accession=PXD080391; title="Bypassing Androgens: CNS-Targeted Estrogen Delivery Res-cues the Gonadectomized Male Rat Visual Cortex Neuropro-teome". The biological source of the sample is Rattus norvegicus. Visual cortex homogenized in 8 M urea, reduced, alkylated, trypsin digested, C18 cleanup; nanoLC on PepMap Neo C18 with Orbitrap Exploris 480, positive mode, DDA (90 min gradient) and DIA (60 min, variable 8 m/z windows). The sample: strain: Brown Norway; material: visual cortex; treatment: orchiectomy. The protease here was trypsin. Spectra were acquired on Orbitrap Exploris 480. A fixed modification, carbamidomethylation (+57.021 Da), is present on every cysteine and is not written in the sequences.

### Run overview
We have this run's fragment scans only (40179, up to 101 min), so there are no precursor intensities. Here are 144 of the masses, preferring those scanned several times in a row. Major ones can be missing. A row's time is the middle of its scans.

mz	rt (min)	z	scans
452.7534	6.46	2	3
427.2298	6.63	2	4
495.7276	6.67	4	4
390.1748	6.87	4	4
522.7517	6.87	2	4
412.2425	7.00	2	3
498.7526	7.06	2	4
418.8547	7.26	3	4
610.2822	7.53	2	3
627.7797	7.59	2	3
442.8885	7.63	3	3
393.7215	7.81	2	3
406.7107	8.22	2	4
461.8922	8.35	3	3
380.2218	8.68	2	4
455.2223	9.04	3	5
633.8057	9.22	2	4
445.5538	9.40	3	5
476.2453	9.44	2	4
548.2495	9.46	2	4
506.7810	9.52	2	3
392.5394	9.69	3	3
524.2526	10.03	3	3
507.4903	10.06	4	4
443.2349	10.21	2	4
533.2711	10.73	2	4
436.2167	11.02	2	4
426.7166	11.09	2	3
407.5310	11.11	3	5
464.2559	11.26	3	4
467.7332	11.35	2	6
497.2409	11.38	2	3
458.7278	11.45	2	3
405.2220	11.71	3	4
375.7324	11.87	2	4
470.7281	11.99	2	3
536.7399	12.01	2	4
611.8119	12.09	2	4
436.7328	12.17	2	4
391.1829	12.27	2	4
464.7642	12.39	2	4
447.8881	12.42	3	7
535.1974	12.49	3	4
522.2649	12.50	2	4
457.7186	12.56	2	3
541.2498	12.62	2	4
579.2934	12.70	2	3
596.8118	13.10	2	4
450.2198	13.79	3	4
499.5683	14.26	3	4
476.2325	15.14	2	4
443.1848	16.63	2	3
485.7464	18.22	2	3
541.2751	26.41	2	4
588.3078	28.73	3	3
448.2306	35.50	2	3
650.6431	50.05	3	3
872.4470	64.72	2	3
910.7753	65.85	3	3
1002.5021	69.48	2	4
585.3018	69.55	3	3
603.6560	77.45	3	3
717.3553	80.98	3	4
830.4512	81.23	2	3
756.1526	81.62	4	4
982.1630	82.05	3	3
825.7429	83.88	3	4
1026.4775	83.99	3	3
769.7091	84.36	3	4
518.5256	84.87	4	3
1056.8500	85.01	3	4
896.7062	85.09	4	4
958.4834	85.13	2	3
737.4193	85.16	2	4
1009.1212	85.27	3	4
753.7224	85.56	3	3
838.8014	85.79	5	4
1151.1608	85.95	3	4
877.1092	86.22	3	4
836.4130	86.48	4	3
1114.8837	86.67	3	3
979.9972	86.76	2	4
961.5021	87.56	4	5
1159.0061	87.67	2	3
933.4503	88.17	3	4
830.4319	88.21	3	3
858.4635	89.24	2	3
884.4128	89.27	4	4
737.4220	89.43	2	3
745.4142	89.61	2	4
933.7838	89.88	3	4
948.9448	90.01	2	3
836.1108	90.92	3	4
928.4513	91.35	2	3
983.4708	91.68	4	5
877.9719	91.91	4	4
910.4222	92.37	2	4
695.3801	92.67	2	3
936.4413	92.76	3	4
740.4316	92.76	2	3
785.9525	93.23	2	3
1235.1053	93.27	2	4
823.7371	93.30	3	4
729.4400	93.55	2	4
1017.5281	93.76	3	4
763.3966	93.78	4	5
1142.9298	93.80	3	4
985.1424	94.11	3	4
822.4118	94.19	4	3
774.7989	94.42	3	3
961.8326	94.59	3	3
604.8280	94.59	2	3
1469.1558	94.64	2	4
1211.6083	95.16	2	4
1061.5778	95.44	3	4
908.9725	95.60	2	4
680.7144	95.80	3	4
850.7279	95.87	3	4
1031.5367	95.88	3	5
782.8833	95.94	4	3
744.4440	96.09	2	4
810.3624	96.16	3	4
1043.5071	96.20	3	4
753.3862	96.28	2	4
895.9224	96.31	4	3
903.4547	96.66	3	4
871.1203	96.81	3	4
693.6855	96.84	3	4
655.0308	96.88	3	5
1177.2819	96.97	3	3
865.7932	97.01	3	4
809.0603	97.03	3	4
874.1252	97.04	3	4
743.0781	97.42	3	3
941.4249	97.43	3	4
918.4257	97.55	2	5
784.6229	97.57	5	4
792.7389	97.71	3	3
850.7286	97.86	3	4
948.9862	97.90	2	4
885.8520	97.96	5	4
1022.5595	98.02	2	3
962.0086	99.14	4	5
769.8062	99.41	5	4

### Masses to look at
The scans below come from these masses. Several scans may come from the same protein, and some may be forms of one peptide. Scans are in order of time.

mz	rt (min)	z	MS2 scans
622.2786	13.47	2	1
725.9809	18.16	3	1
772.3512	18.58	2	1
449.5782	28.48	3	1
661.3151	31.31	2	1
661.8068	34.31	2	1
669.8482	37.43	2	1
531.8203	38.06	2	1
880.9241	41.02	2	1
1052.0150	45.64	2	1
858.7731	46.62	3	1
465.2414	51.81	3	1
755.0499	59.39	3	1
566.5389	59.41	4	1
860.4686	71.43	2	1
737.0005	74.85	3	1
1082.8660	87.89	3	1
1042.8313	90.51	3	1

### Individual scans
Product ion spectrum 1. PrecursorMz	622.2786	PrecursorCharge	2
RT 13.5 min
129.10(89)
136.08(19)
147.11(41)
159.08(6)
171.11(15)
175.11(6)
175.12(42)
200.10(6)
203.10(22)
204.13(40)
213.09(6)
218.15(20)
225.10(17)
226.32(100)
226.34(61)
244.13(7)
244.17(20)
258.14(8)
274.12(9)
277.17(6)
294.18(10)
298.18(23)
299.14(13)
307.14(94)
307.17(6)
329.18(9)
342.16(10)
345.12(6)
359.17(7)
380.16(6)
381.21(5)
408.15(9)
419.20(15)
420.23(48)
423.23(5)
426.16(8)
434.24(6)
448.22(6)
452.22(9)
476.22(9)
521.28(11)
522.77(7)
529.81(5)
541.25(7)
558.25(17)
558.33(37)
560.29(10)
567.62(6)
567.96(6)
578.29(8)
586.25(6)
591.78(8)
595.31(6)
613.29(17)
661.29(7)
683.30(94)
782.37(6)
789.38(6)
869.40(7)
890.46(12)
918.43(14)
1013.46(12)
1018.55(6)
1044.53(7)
Fragment ions: y5 683.30 | y1 175.12 | a2 203.10 | y9 1013.46 | y5++ 342.16 | y7 869.40 | y4 586.25 | y6 782.37 | b2-H2O 213.09
Best candidate: ETGSSVPHNCR
Confidence in the match: 0.99
Protein: Ribonuclease 4 (Rnase4, O55004)

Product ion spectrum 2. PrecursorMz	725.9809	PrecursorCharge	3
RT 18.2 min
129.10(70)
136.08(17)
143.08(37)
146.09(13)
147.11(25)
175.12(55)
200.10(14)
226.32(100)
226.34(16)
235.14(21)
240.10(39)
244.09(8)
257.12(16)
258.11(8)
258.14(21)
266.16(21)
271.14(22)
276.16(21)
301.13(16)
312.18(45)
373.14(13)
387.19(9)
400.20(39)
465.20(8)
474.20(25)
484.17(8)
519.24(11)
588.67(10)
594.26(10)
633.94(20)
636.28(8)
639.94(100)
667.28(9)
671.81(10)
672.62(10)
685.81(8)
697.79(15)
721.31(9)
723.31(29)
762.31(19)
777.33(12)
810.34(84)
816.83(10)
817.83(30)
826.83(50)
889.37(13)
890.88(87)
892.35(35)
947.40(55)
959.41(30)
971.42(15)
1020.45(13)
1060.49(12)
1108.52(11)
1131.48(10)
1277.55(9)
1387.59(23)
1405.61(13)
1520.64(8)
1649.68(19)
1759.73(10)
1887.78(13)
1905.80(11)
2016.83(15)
Fragment ions: y1-H2O 129.10 | b2 143.08 | y7 892.35 | y1 147.11 | y11-H2O 1387.59 | b3 271.14 | y2-H2O 258.14 | y2 276.16 | y13 1649.68 | y16-NH3 2016.83 | y15-H2O 1887.78 | int(QED) 373.14 | y11 1405.61 | y8 1020.45 | y14++ 889.37 | y6 777.33 | y15 1905.80 | y4 519.24 | y9-NH3 1131.48 | y14-H2O 1759.73 | y13-NH3++ 816.83 | y3-H2O 387.19 | y10 1277.55 | y12 1520.64
Best candidate: AAQQQEDQEQKDEENEEK
Confidence in the match: 0.99
Protein: Immunoglobulin-binding protein 1 (Igbp1, O08836)

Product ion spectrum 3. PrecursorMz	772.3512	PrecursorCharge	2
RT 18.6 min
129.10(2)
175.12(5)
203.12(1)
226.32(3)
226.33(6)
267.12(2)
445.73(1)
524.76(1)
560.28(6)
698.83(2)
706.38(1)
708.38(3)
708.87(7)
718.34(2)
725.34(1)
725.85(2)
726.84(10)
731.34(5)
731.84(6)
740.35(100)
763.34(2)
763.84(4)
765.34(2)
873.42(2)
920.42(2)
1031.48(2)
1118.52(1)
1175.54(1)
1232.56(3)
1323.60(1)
Fragment ions: parent-CH4SO++ 740.35 | y5 560.28 | y1 175.12 | parent-NH3++ 763.84 | y13-NH3 1232.56 | parent-H2O++ 763.34 | y14++ 698.83 | a2 267.12 | y8-NH3 873.42 | y10-NH3 1031.48 | b10-CH4SO 920.42 | y10++ 524.76 | y12-NH3 1175.54 | y8++ 445.73 | y11-NH3 1118.52
Best candidate: M[Oxidation]FGGSGTSSRPSSNR
Confidence in the match: 0.90
Protein: Vimentin (Vim, P31000)

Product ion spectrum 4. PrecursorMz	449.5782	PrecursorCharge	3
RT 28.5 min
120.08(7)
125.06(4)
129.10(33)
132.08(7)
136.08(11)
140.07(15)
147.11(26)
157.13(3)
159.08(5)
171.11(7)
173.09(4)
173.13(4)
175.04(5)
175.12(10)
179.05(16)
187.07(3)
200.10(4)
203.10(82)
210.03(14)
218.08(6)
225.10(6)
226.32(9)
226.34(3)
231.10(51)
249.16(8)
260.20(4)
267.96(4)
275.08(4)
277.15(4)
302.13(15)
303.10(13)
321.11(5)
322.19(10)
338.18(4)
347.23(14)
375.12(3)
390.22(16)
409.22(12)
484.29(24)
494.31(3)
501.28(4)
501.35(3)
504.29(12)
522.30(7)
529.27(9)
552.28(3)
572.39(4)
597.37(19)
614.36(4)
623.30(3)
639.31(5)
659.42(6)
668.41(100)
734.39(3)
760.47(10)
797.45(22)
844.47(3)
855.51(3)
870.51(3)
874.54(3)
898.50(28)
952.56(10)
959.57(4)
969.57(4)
Fragment ions: y7 760.47 | y1 175.12 | y6 659.42 | y5 572.39 | b2 275.08 | y9 959.57 | y4 501.35 | y8-H2O 870.51
Best candidate: NCIAQTSAVVKR
Confidence in the match: 0.90
Protein: Protein MIX23 (Mix23, A0A8I5ZWL7)

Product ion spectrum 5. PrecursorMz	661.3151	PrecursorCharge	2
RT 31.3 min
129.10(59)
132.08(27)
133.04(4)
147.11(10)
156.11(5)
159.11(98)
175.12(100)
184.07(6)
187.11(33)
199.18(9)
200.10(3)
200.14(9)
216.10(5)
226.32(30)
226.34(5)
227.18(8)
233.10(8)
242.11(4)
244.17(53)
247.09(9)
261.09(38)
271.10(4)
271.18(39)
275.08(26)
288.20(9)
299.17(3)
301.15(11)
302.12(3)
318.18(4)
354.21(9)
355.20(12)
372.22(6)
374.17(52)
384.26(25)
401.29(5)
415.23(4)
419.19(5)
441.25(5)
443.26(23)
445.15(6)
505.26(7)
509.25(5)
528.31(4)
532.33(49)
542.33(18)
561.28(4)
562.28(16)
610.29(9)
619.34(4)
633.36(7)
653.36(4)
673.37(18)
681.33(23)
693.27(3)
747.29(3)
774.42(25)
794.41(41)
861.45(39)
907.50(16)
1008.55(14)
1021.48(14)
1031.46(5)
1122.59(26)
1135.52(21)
Fragment ions: a2 159.11 | y1-H2O 129.10 | y2 244.17 | y8 861.45 | b2 187.11 | y7 774.42 | y4 443.26 | y10 1135.52 | y6 673.37 | y5 542.33 | y9 1021.48 | y3-NH3 355.20 | b3 301.15 | y1 147.11 | y3-H2O 354.21 | y3 372.22 | int(STMV) 419.19 | imm C(cam) 133.04 | int(VAQ) 299.17
Best candidate: SVNCSTMVAQPK
Confidence in the match: 0.99
Protein: Septin (Septin7, A2VCW8)
Probable co-eluting peptide: AKNTIIATGGYGR [z=2] - y1 175.12 | b2 200.14 | b4 415.23 | y5 509.25 | b5 528.31 | y6 610.29 | y7 681.33 | y8 794.41 | y9 907.50 | y10 1008.55 | y11 1122.59

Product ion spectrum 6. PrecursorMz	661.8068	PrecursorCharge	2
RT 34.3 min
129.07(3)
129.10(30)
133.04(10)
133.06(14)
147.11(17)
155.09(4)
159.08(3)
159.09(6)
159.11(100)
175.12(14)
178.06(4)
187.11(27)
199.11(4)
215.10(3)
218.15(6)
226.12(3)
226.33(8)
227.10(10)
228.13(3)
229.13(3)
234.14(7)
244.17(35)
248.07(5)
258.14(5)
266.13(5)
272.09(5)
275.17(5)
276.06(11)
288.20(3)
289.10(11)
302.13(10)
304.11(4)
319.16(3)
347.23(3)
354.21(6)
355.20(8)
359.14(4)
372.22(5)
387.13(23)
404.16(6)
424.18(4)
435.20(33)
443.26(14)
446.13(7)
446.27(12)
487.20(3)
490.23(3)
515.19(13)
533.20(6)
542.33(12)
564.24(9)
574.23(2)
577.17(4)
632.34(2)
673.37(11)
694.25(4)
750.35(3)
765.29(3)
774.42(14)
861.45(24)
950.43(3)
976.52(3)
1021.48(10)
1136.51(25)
Compared with scan 5, the neutral mass is about 0.98 Da heavier. Recurring here: that scan's y2, y3, y4, y5, y6, y7, y8 and y9. Moved by the same mass: scan 5's b3 to 302.13, y10 to 1136.51.
Fragment ions: a2 159.11 | y2 244.17 | y1-H2O 129.10 | b2 187.11 | y10 1136.51 | y8 861.45 | y1 147.11 | y7 774.42 | y4 443.26 | y5 542.33 | y6 673.37 | int(N[Deamidated]C) 276.06 | imm C(cam) 133.04 | y9 1021.48 | b3 302.13 | y3-NH3 355.20 | y3-H2O 354.21 | int(CS) 248.07 | y3 372.22 | int(QP) 226.12 | int(VN[Deamidated]) 215.10
Best candidate: SVN[Deamidated]CSTMVAQPK
Confidence in the match: 0.99
Protein: Septin (Septin7, A2VCW8)

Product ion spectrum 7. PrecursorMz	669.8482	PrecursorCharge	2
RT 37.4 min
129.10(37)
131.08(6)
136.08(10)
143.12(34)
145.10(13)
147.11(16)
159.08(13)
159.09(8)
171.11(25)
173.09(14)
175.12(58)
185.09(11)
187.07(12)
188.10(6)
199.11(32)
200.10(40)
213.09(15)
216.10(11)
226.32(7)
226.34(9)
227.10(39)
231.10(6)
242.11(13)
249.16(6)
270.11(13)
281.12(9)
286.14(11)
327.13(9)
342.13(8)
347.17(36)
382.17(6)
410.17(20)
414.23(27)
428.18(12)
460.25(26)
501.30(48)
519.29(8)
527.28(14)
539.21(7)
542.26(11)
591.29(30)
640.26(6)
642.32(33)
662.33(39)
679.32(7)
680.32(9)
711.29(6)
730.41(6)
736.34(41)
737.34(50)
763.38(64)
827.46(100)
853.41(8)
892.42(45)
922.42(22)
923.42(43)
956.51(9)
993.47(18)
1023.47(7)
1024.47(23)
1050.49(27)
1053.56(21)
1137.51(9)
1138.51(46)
Fragment ions: y8 827.46 | y5 501.30 | y1-H2O 129.10 | a2 143.12 | y8++ 414.23 | b2 171.11 | y10 1053.56 | y1 147.11 | y10++ 527.28 | b3 286.14 | y9 956.51 | int(DPE) 342.13 | y7 730.41
Best candidate: GLDPEPTQPGTVK
Confidence in the match: 0.99
Protein: Neural cell adhesion molecule 1 (Ncam1, A0A8I6ACD2)
Probable co-eluting peptide: AQNTWGCGSSLR [z=2] - y1 175.12 | b2 200.10 | y5 519.29 | y6 679.32 | y7 736.34 | y8 922.42 | y9 1023.47 | y10 1137.51

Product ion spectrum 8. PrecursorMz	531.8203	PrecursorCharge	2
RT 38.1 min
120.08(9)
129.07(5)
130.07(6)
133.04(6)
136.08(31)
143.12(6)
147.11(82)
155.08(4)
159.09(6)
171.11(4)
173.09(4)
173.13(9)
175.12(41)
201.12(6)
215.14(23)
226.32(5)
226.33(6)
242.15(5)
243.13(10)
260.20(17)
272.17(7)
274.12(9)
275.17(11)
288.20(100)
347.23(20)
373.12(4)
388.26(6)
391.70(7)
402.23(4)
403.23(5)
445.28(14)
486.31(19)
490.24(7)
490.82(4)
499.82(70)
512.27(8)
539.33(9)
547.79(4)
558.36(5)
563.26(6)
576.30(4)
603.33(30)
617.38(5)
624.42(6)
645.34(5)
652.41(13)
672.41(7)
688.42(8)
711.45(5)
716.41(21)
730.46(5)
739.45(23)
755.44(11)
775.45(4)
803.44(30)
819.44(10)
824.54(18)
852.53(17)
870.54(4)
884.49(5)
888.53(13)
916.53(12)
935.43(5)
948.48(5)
Fragment ions: y1 147.11 | parent-CH4SO++ 499.82 | b5 603.33 | b7 803.44 | b7-CH4SO 739.45 | b6 716.41 | y3 347.23 | y2 260.20 | b8-CH4SO 852.53 | a8 888.53 | b6-CH4SO 652.41 | b8 916.53 | b5-CH4SO 539.33 | a6 688.42 | b4 490.24 | a7 775.45 | b7++ 402.23
Best candidate: M[Oxidation]RSVLISLK
Confidence in the match: 0.99
Protein: Clathrin light chain A (Clta, P08081)

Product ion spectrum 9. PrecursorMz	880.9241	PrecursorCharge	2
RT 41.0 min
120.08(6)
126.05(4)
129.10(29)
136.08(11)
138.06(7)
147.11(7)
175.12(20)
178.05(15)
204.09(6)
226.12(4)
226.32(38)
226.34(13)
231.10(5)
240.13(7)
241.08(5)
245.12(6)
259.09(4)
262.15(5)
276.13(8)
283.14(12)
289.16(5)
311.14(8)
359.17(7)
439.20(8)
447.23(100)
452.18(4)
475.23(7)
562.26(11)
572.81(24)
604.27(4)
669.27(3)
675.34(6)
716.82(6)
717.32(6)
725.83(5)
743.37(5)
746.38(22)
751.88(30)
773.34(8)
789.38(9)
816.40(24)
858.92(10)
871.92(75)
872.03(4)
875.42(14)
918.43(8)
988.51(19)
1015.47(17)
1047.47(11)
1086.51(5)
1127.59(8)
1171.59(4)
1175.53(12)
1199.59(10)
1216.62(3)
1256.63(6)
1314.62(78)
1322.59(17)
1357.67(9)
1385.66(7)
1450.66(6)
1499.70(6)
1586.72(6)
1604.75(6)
Fragment ions: y4 447.23 | b11 1314.62 | parent-H2O++ 871.92 | y13++ 751.88 | y10++ 572.81 | y14++ 816.40 | y7 746.38 | y1 175.12 | y9 988.51 | b8 1015.47 | y8 875.42 | y5 562.26 | b10 1199.59 | y12-NH3 1357.67 | b6 773.34 | y10-NH3 1127.59 | b12 1385.66 | y3-NH3 359.17 | y2-NH3 245.12 | b14 1586.72 | y6 675.34 | y11-NH3 1256.63 | b13 1499.70 | a2 231.10 | y2 262.15 | y13-NH3++ 743.37 | b9 1086.51 | b2-H2O 241.08 | b2 259.09
Best candidate: EEQTERLEALDANSR
Confidence in the match: 0.99
Protein: Clathrin light chain A (Clta, P08081)
Probable co-eluting peptide: YFQFQEEGKEGENR [z=2] - y2 289.16 | b2 311.14 | b3 439.20 | y4 475.23 | y5 604.27 | y7 789.38 | y8 918.43 | y9 1047.47 | y10 1175.53 | y11 1322.59 | y12 1450.66

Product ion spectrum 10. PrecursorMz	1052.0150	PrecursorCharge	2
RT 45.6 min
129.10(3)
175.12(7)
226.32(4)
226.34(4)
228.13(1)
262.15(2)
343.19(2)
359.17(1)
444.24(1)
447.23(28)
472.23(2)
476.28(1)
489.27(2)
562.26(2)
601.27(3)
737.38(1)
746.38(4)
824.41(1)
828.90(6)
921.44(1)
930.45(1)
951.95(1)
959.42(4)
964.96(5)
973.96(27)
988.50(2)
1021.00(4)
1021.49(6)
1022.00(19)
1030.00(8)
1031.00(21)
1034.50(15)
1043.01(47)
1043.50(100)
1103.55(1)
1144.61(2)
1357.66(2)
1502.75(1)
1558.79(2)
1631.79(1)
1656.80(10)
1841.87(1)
Against scan 9, the neutral mass is about 342.18 Da heavier. Shared peaks include scan 9's y1, y2, y4, y5, y7 and y9. Shifted by that mass: that scan's b2 to 601.27 (b4 here), b8 to 1357.66 (b10 here), b11 to 1656.80 (b13 here), b13 to 1841.87 (b15 here).
Fragment ions: parent-NH3++ 1043.50 | parent-H2O++ 1043.01 | y4 447.23 | b13 1656.80 | y1 175.12 | b13++ 828.90 | b16++ 964.96 | y7 746.38 | b7 959.42 | b4 601.27 | b3 472.23 | y9 988.50 | y10 1144.61 | b10 1357.66 | y2 262.15 | y5 562.26 | b2 343.19 | b15++ 921.44 | y13 1502.75 | y14 1631.79 | y3-NH3 359.17 | b15 1841.87 | a3 444.24
Best candidate: WREEQTERLEALDANSR
Confidence in the match: 0.98
Protein: Clathrin light chain A (Clta, P08081)

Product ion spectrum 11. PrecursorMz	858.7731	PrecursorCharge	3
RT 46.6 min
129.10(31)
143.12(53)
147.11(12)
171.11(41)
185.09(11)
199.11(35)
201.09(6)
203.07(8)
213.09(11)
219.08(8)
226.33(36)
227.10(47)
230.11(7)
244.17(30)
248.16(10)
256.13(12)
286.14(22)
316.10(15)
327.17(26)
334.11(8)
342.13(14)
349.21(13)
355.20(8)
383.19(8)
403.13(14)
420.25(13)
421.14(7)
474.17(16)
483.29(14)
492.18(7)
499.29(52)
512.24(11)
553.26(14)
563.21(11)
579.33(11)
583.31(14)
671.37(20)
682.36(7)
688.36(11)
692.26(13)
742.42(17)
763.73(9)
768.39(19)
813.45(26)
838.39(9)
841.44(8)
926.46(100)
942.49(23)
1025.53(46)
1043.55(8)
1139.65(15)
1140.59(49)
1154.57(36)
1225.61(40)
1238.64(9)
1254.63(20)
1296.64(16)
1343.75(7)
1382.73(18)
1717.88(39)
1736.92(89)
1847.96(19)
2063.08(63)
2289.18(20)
Against scan 7, this peptide measures about 1235.62 Da heavier. Shared peaks include that scan's b2, b3 and y1. Moved by the same mass: scan 7's y5 to 1736.92 (y18 here), y8 to 2063.08 (y21 here), y10 to 2289.18 (y23 here).
Fragment ions: y18 1736.92 | y21 2063.08 | a2 143.12 | y5 499.29 | y12 1140.59 | int(PE) 227.10 | y11-H2O 1025.53 | b2 171.11 | int(PT) 199.11 | y1-H2O 129.10 | y2 244.17 | int(PTQ) 327.17 | y9 813.45 | y10 942.49 | b3 286.14 | y13 1254.63 | y23 2289.18 | y7 671.37 | y19-NH3 1847.96 | y14 1382.73 | y8 742.42 | int(DPE) 342.13 | int(PGTVK) 483.29 | int(PEPTQ) 553.26 | int(PGT) 256.13 | y1 147.11 | int(DP) 213.09 | b5 512.24 | int(SP) 185.09 | b8 838.39 | y23+++ 763.73 | a4 355.20 | b4 383.19 | y11 1043.55 | int(TQ) 230.11 | int(EA) 201.09
Best candidate: GLDPEPTQPGTVKNPTEAATAPASPK
Confidence in the match: 0.99
Protein: Neural cell adhesion molecule 1 (Ncam1, A0A8I6ACD2)
Probable co-eluting peptide: DSMSAAEVGTGQYATTK [z=2] - b2 203.07 | y2 248.16 | b3 334.11 | y3 349.21 | y4 420.25 | b4 421.14 | b5 492.18 | b6 563.21 | y5 583.31 | b7 692.26 | y7 768.39 | y9 926.46 | y11 1154.57 | y12 1225.61 | y13 1296.64

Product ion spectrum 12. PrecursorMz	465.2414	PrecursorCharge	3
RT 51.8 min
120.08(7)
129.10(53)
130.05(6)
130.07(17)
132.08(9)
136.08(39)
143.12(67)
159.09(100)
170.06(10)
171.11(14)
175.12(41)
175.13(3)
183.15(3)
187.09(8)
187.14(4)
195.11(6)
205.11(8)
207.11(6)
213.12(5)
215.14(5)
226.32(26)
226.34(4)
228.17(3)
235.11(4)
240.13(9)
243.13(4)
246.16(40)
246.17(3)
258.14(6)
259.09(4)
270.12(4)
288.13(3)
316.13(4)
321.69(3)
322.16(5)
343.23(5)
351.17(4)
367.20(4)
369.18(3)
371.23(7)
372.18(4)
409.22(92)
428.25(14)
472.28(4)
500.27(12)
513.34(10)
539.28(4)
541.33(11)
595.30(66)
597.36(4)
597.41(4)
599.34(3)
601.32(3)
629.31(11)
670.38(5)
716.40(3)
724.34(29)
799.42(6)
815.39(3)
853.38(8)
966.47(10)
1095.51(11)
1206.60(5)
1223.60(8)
Fragment ions: imm W 159.09 | y3 409.22 | a2 143.12 | y4 595.30 | y1 175.12 | y2 246.16 | imm Y 136.08 | y5 724.34 | b2 171.11 | b4 428.25 | int(KELE) 500.27 | b5 541.33 | y8 1095.51 | y7 966.47 | a5 513.34 | int(KE-H2O) 240.13 | y9 1223.60 | y6 853.38 | y3++ 205.11 | int(KEL) 371.23 | int(KE) 258.14 | b7 799.42 | int(YA-CO) 207.11 | int(EL-CO) 215.14 | b6 670.38 | int(EL) 243.13 | int(ELE) 372.18 | int(EE) 259.09 | int(YA) 235.11 | int(EW) 316.13 | int(EW-CO) 288.13 | int(VK) 228.17
Best candidate: AVKELEEWYAR
Confidence in the match: 0.99
Protein: Clathrin light chain A (Clta, P08081)

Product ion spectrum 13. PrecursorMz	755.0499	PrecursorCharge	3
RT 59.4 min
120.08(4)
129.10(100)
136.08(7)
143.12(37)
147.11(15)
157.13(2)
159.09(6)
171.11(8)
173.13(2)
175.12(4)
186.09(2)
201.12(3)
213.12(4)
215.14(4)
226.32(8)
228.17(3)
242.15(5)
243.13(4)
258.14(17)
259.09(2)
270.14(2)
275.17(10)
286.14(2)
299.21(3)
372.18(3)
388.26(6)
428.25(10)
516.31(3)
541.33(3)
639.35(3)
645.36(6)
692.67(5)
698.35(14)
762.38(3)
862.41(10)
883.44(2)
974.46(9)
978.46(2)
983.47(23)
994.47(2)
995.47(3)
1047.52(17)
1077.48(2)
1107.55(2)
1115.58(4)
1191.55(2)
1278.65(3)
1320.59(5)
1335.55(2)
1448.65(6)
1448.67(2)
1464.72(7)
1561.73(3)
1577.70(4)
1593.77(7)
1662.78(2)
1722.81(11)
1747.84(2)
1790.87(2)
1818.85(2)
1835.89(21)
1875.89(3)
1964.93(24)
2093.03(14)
Compared with scan 12, this peptide measures about 869.43 Da heavier. Shared peaks include scan 12's b2, b4 and b5. Moved by the same mass: that scan's y2 to 1115.58 (y9 here), y3 to 1278.65 (y10 here), y4 to 1464.72 (y11 here), y5 to 1593.77 (y12 here), y6 to 1722.81 (y13 here).
Fragment ions: y1-H2O 129.10 | a2 143.12 | y15 1964.93 | y14 1835.89 | y2-NH3 258.14 | y1 147.11 | y16 2093.03 | y16+++ 698.35 | y13 1722.81 | y2 275.17 | b4 428.25 | y15-NH3++ 974.46 | b2 171.11 | imm Y 136.08 | y12 1593.77 | y11 1464.72 | imm W 159.09 | y5 645.36 | y3 388.26 | int(QL) 242.15 | int(EL-CO) 215.14 | int(EL) 243.13 | y9 1115.58 | int(VK) 228.17 | y4 516.31 | b15 1875.89 | b3 299.21 | y10 1278.65 | int(ELE) 372.18 | b5 541.33 | b14 1747.84 | int(EE) 259.09
Best candidate: AVKELEEWYARQDEQLQK
Confidence in the match: 0.99
Protein: Clathrin light chain A (Clta, P08081)

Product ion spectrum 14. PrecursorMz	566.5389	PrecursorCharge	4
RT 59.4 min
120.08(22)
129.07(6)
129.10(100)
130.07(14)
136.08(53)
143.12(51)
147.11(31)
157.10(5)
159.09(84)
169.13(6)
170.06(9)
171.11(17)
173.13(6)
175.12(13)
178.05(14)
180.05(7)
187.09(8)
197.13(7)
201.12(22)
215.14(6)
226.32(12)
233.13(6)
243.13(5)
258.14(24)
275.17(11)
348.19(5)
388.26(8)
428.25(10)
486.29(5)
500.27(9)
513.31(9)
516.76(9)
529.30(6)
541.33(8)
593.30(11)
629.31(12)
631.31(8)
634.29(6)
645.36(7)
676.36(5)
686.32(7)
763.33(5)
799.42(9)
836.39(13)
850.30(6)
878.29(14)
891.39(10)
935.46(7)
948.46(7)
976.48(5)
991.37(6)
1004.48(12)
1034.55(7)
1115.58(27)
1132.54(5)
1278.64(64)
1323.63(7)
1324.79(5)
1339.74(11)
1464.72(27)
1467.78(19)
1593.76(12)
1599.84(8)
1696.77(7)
The same neutral mass as scan 13, in a different charge state and at about the same time. Shared peaks include scan 13's y1, y2, y3, y5, y9, y10, y11 and y12.
Fragment ions: y1-H2O 129.10 | imm W 159.09 | y10 1278.64 | imm Y 136.08 | a2 143.12 | y1 147.11 | y9 1115.58 | y11 1464.72 | y2-NH3 258.14 | b2 171.11 | y12 1593.76 | y2 275.17 | b4 428.25 | int(KELE) 500.27 | b7 799.42 | b5 541.33 | y3 388.26 | y10-NH3++ 631.31 | y5 645.36 | int(EL-CO) 215.14 | int(EL) 243.13
Best candidate: AVKELEEWYARQDEQLQK
Confidence in the match: 0.99
Protein: Clathrin light chain A (Clta, P08081)

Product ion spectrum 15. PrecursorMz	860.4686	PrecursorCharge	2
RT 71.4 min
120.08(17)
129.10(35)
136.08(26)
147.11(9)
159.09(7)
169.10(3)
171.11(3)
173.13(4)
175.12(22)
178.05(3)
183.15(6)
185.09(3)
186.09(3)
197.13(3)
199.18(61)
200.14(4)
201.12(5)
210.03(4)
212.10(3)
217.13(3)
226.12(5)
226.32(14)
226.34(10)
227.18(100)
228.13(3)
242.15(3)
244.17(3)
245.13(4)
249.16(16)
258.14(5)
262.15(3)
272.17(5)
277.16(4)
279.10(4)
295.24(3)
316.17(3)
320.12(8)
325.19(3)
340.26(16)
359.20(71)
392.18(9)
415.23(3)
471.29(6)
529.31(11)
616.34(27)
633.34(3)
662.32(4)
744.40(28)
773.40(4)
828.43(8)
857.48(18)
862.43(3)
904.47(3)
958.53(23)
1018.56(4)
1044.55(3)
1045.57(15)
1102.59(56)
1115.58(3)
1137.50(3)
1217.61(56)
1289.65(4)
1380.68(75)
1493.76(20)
Fragment ions: b2 227.18 | y13 1380.68 | y3 359.20 | a2 199.18 | y12 1217.61 | y11 1102.59 | y7 744.40 | y6 616.34 | imm Y 136.08 | y9 958.53 | y1 175.12 | y14 1493.76 | y8 857.48 | int(IY-CO) 249.16 | b3 340.26 | y10 1045.57 | y5 529.31 | int(IYD) 392.18 | int(SGI) 258.14 | int(IY) 277.16 | y2-NH3 245.13 | int(YD) 279.10 | int(PS) 185.09 | int(GI) 171.11 | y2 262.15 | int(LQ) 242.15
Best candidate: LLIYDGSTLQSGIPSR
Confidence in the match: 0.99
Protein: RCG47027 (rCG_47027, A6KUH4)

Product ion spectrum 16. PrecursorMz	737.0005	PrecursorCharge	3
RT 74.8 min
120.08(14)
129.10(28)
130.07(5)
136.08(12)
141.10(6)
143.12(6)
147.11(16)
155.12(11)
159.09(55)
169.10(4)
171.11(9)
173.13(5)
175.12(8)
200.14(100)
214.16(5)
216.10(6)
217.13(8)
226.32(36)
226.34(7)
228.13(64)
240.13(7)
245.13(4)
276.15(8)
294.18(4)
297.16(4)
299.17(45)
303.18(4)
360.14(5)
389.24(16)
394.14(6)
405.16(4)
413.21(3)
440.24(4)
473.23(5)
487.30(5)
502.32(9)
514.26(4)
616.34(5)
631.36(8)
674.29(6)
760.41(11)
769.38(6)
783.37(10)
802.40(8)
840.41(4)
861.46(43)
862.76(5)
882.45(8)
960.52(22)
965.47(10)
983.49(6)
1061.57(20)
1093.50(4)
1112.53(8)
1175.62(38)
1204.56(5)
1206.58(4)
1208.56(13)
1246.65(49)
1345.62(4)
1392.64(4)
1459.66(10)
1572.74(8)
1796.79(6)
Fragment ions: none made
Best candidate: no reliable match
Part of the spectrum fits: NLANTVTEEILEK [z=2] - y1 147.11 | b2 228.13 | y2 276.15 | b3 299.17 | y3 389.24 | b4 413.21 | y4 502.32 | b5 514.26 | y5 631.36 | y6 760.41 | y7 861.46 | y8 960.52 | y9 1061.57 | y10 1175.62 | y11 1246.65

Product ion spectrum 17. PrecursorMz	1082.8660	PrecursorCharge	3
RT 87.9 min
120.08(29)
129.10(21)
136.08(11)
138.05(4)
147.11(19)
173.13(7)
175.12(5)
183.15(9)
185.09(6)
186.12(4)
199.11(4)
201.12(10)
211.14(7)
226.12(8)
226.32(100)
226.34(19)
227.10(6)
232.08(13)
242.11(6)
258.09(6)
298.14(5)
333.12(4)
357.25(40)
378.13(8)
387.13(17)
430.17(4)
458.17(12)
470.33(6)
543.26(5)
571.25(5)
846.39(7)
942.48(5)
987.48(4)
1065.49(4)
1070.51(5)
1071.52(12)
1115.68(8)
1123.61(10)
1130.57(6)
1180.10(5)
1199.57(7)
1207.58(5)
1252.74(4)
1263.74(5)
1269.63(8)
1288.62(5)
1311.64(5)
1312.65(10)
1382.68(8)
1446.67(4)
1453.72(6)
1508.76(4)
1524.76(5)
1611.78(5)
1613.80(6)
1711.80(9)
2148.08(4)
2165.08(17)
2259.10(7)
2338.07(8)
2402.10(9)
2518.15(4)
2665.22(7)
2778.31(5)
Fragment ions: y3 357.25 | imm F 120.08 | y1-H2O 129.10 | y1 147.11 | b2 232.08 | y10 1115.68 | y4 470.33 | b3 333.12 | y11 1252.74
Best candidate: ACTTEEDQEKLMEITSQHSLNAFLLPIK
Confidence in the match: 0.90
Protein: GMP synthase [glutamine-hydrolyzing] (Gmps, Q4V7C6)

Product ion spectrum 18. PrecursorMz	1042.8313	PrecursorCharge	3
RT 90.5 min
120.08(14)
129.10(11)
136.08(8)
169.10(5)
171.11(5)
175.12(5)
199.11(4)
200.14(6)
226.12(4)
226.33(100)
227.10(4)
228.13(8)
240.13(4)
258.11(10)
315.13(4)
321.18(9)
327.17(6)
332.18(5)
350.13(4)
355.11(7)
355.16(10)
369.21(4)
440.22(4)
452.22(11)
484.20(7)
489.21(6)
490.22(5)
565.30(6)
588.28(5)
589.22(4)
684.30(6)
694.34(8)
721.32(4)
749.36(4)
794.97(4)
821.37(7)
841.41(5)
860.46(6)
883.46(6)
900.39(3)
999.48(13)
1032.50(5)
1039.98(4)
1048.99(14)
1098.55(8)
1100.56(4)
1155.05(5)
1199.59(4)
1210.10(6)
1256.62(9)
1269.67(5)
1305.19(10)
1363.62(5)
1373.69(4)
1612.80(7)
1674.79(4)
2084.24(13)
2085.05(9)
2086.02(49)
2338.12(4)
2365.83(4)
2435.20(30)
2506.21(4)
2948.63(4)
Fragment ions: imm F 120.08 | y9 999.48 | y1-H2O 129.10 | y4 452.22 | int(PEQ) 355.16 | b2 258.11 | y3 321.18 | y12 1256.62 | y10 1098.55 | y6 694.34 | y16 1612.80 | b7 821.37 | int(PEQE) 484.20 | y5 565.30 | y7 841.41 | y20-NH3++ 1039.98 | b5-H2O 589.22 | y11 1199.59 | int(FDS) 350.13 | int(QEG) 315.13
Best candidate: EQFDSLTPLPEQEGPTTGTVGTFELMSSK
Confidence in the match: 0.90
Protein: Rap guanine nucleotide exchange factor 4 (Rapgef4, D3KR63)

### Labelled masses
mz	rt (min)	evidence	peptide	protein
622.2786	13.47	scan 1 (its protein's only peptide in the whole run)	ETGSSVPHNCR	Rnase4 (rests on one peptide)
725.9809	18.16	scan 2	AAQQQEDQEQKDEENEEK	Igbp1
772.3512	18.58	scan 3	M[Oxidation]FGGSGTSSRPSSNR	Vim
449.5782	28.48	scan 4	NCIAQTSAVVKR	Mix23
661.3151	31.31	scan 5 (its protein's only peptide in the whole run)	SVNCSTMVAQPK	Septin7 (rests on one peptide)
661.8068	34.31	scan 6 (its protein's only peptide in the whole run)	SVN[Deamidated]CSTMVAQPK	Septin7 (rests on one peptide)
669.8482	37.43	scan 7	GLDPEPTQPGTVK	Ncam1
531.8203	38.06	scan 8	M[Oxidation]RSVLISLK	Clta
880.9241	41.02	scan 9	EEQTERLEALDANSR	Clta
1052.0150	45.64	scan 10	WREEQTERLEALDANSR	Clta
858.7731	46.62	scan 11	GLDPEPTQPGTVKNPTEAATAPASPK	Ncam1
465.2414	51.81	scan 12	AVKELEEWYAR	Clta
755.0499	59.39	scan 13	AVKELEEWYARQDEQLQK	Clta
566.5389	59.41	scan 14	AVKELEEWYARQDEQLQK	Clta
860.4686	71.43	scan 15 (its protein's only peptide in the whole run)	LLIYDGSTLQSGIPSR	RCG47027 (A6KUH4) (rests on one peptide)
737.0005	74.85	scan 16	no label	-
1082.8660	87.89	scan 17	ACTTEEDQEKLMEITSQHSLNAFLLPIK	Gmps
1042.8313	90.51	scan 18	EQFDSLTPLPEQEGPTTGTVGTFELMSSK	Rapgef4

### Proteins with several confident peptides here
- Scans 7 and 11: 2 peptides of Neural cell adhesion molecule 1 (Ncam1, A0A8I6ACD2). These scans cover residues 983-1008 of its 1119 residues.
- Scans 8, 9, 10, 12, 13 and 14: 5 peptides of Clathrin light chain A (Clta, P08081). These scans cover residues 113-129, 139-156 and 234-242 of its 248 residues.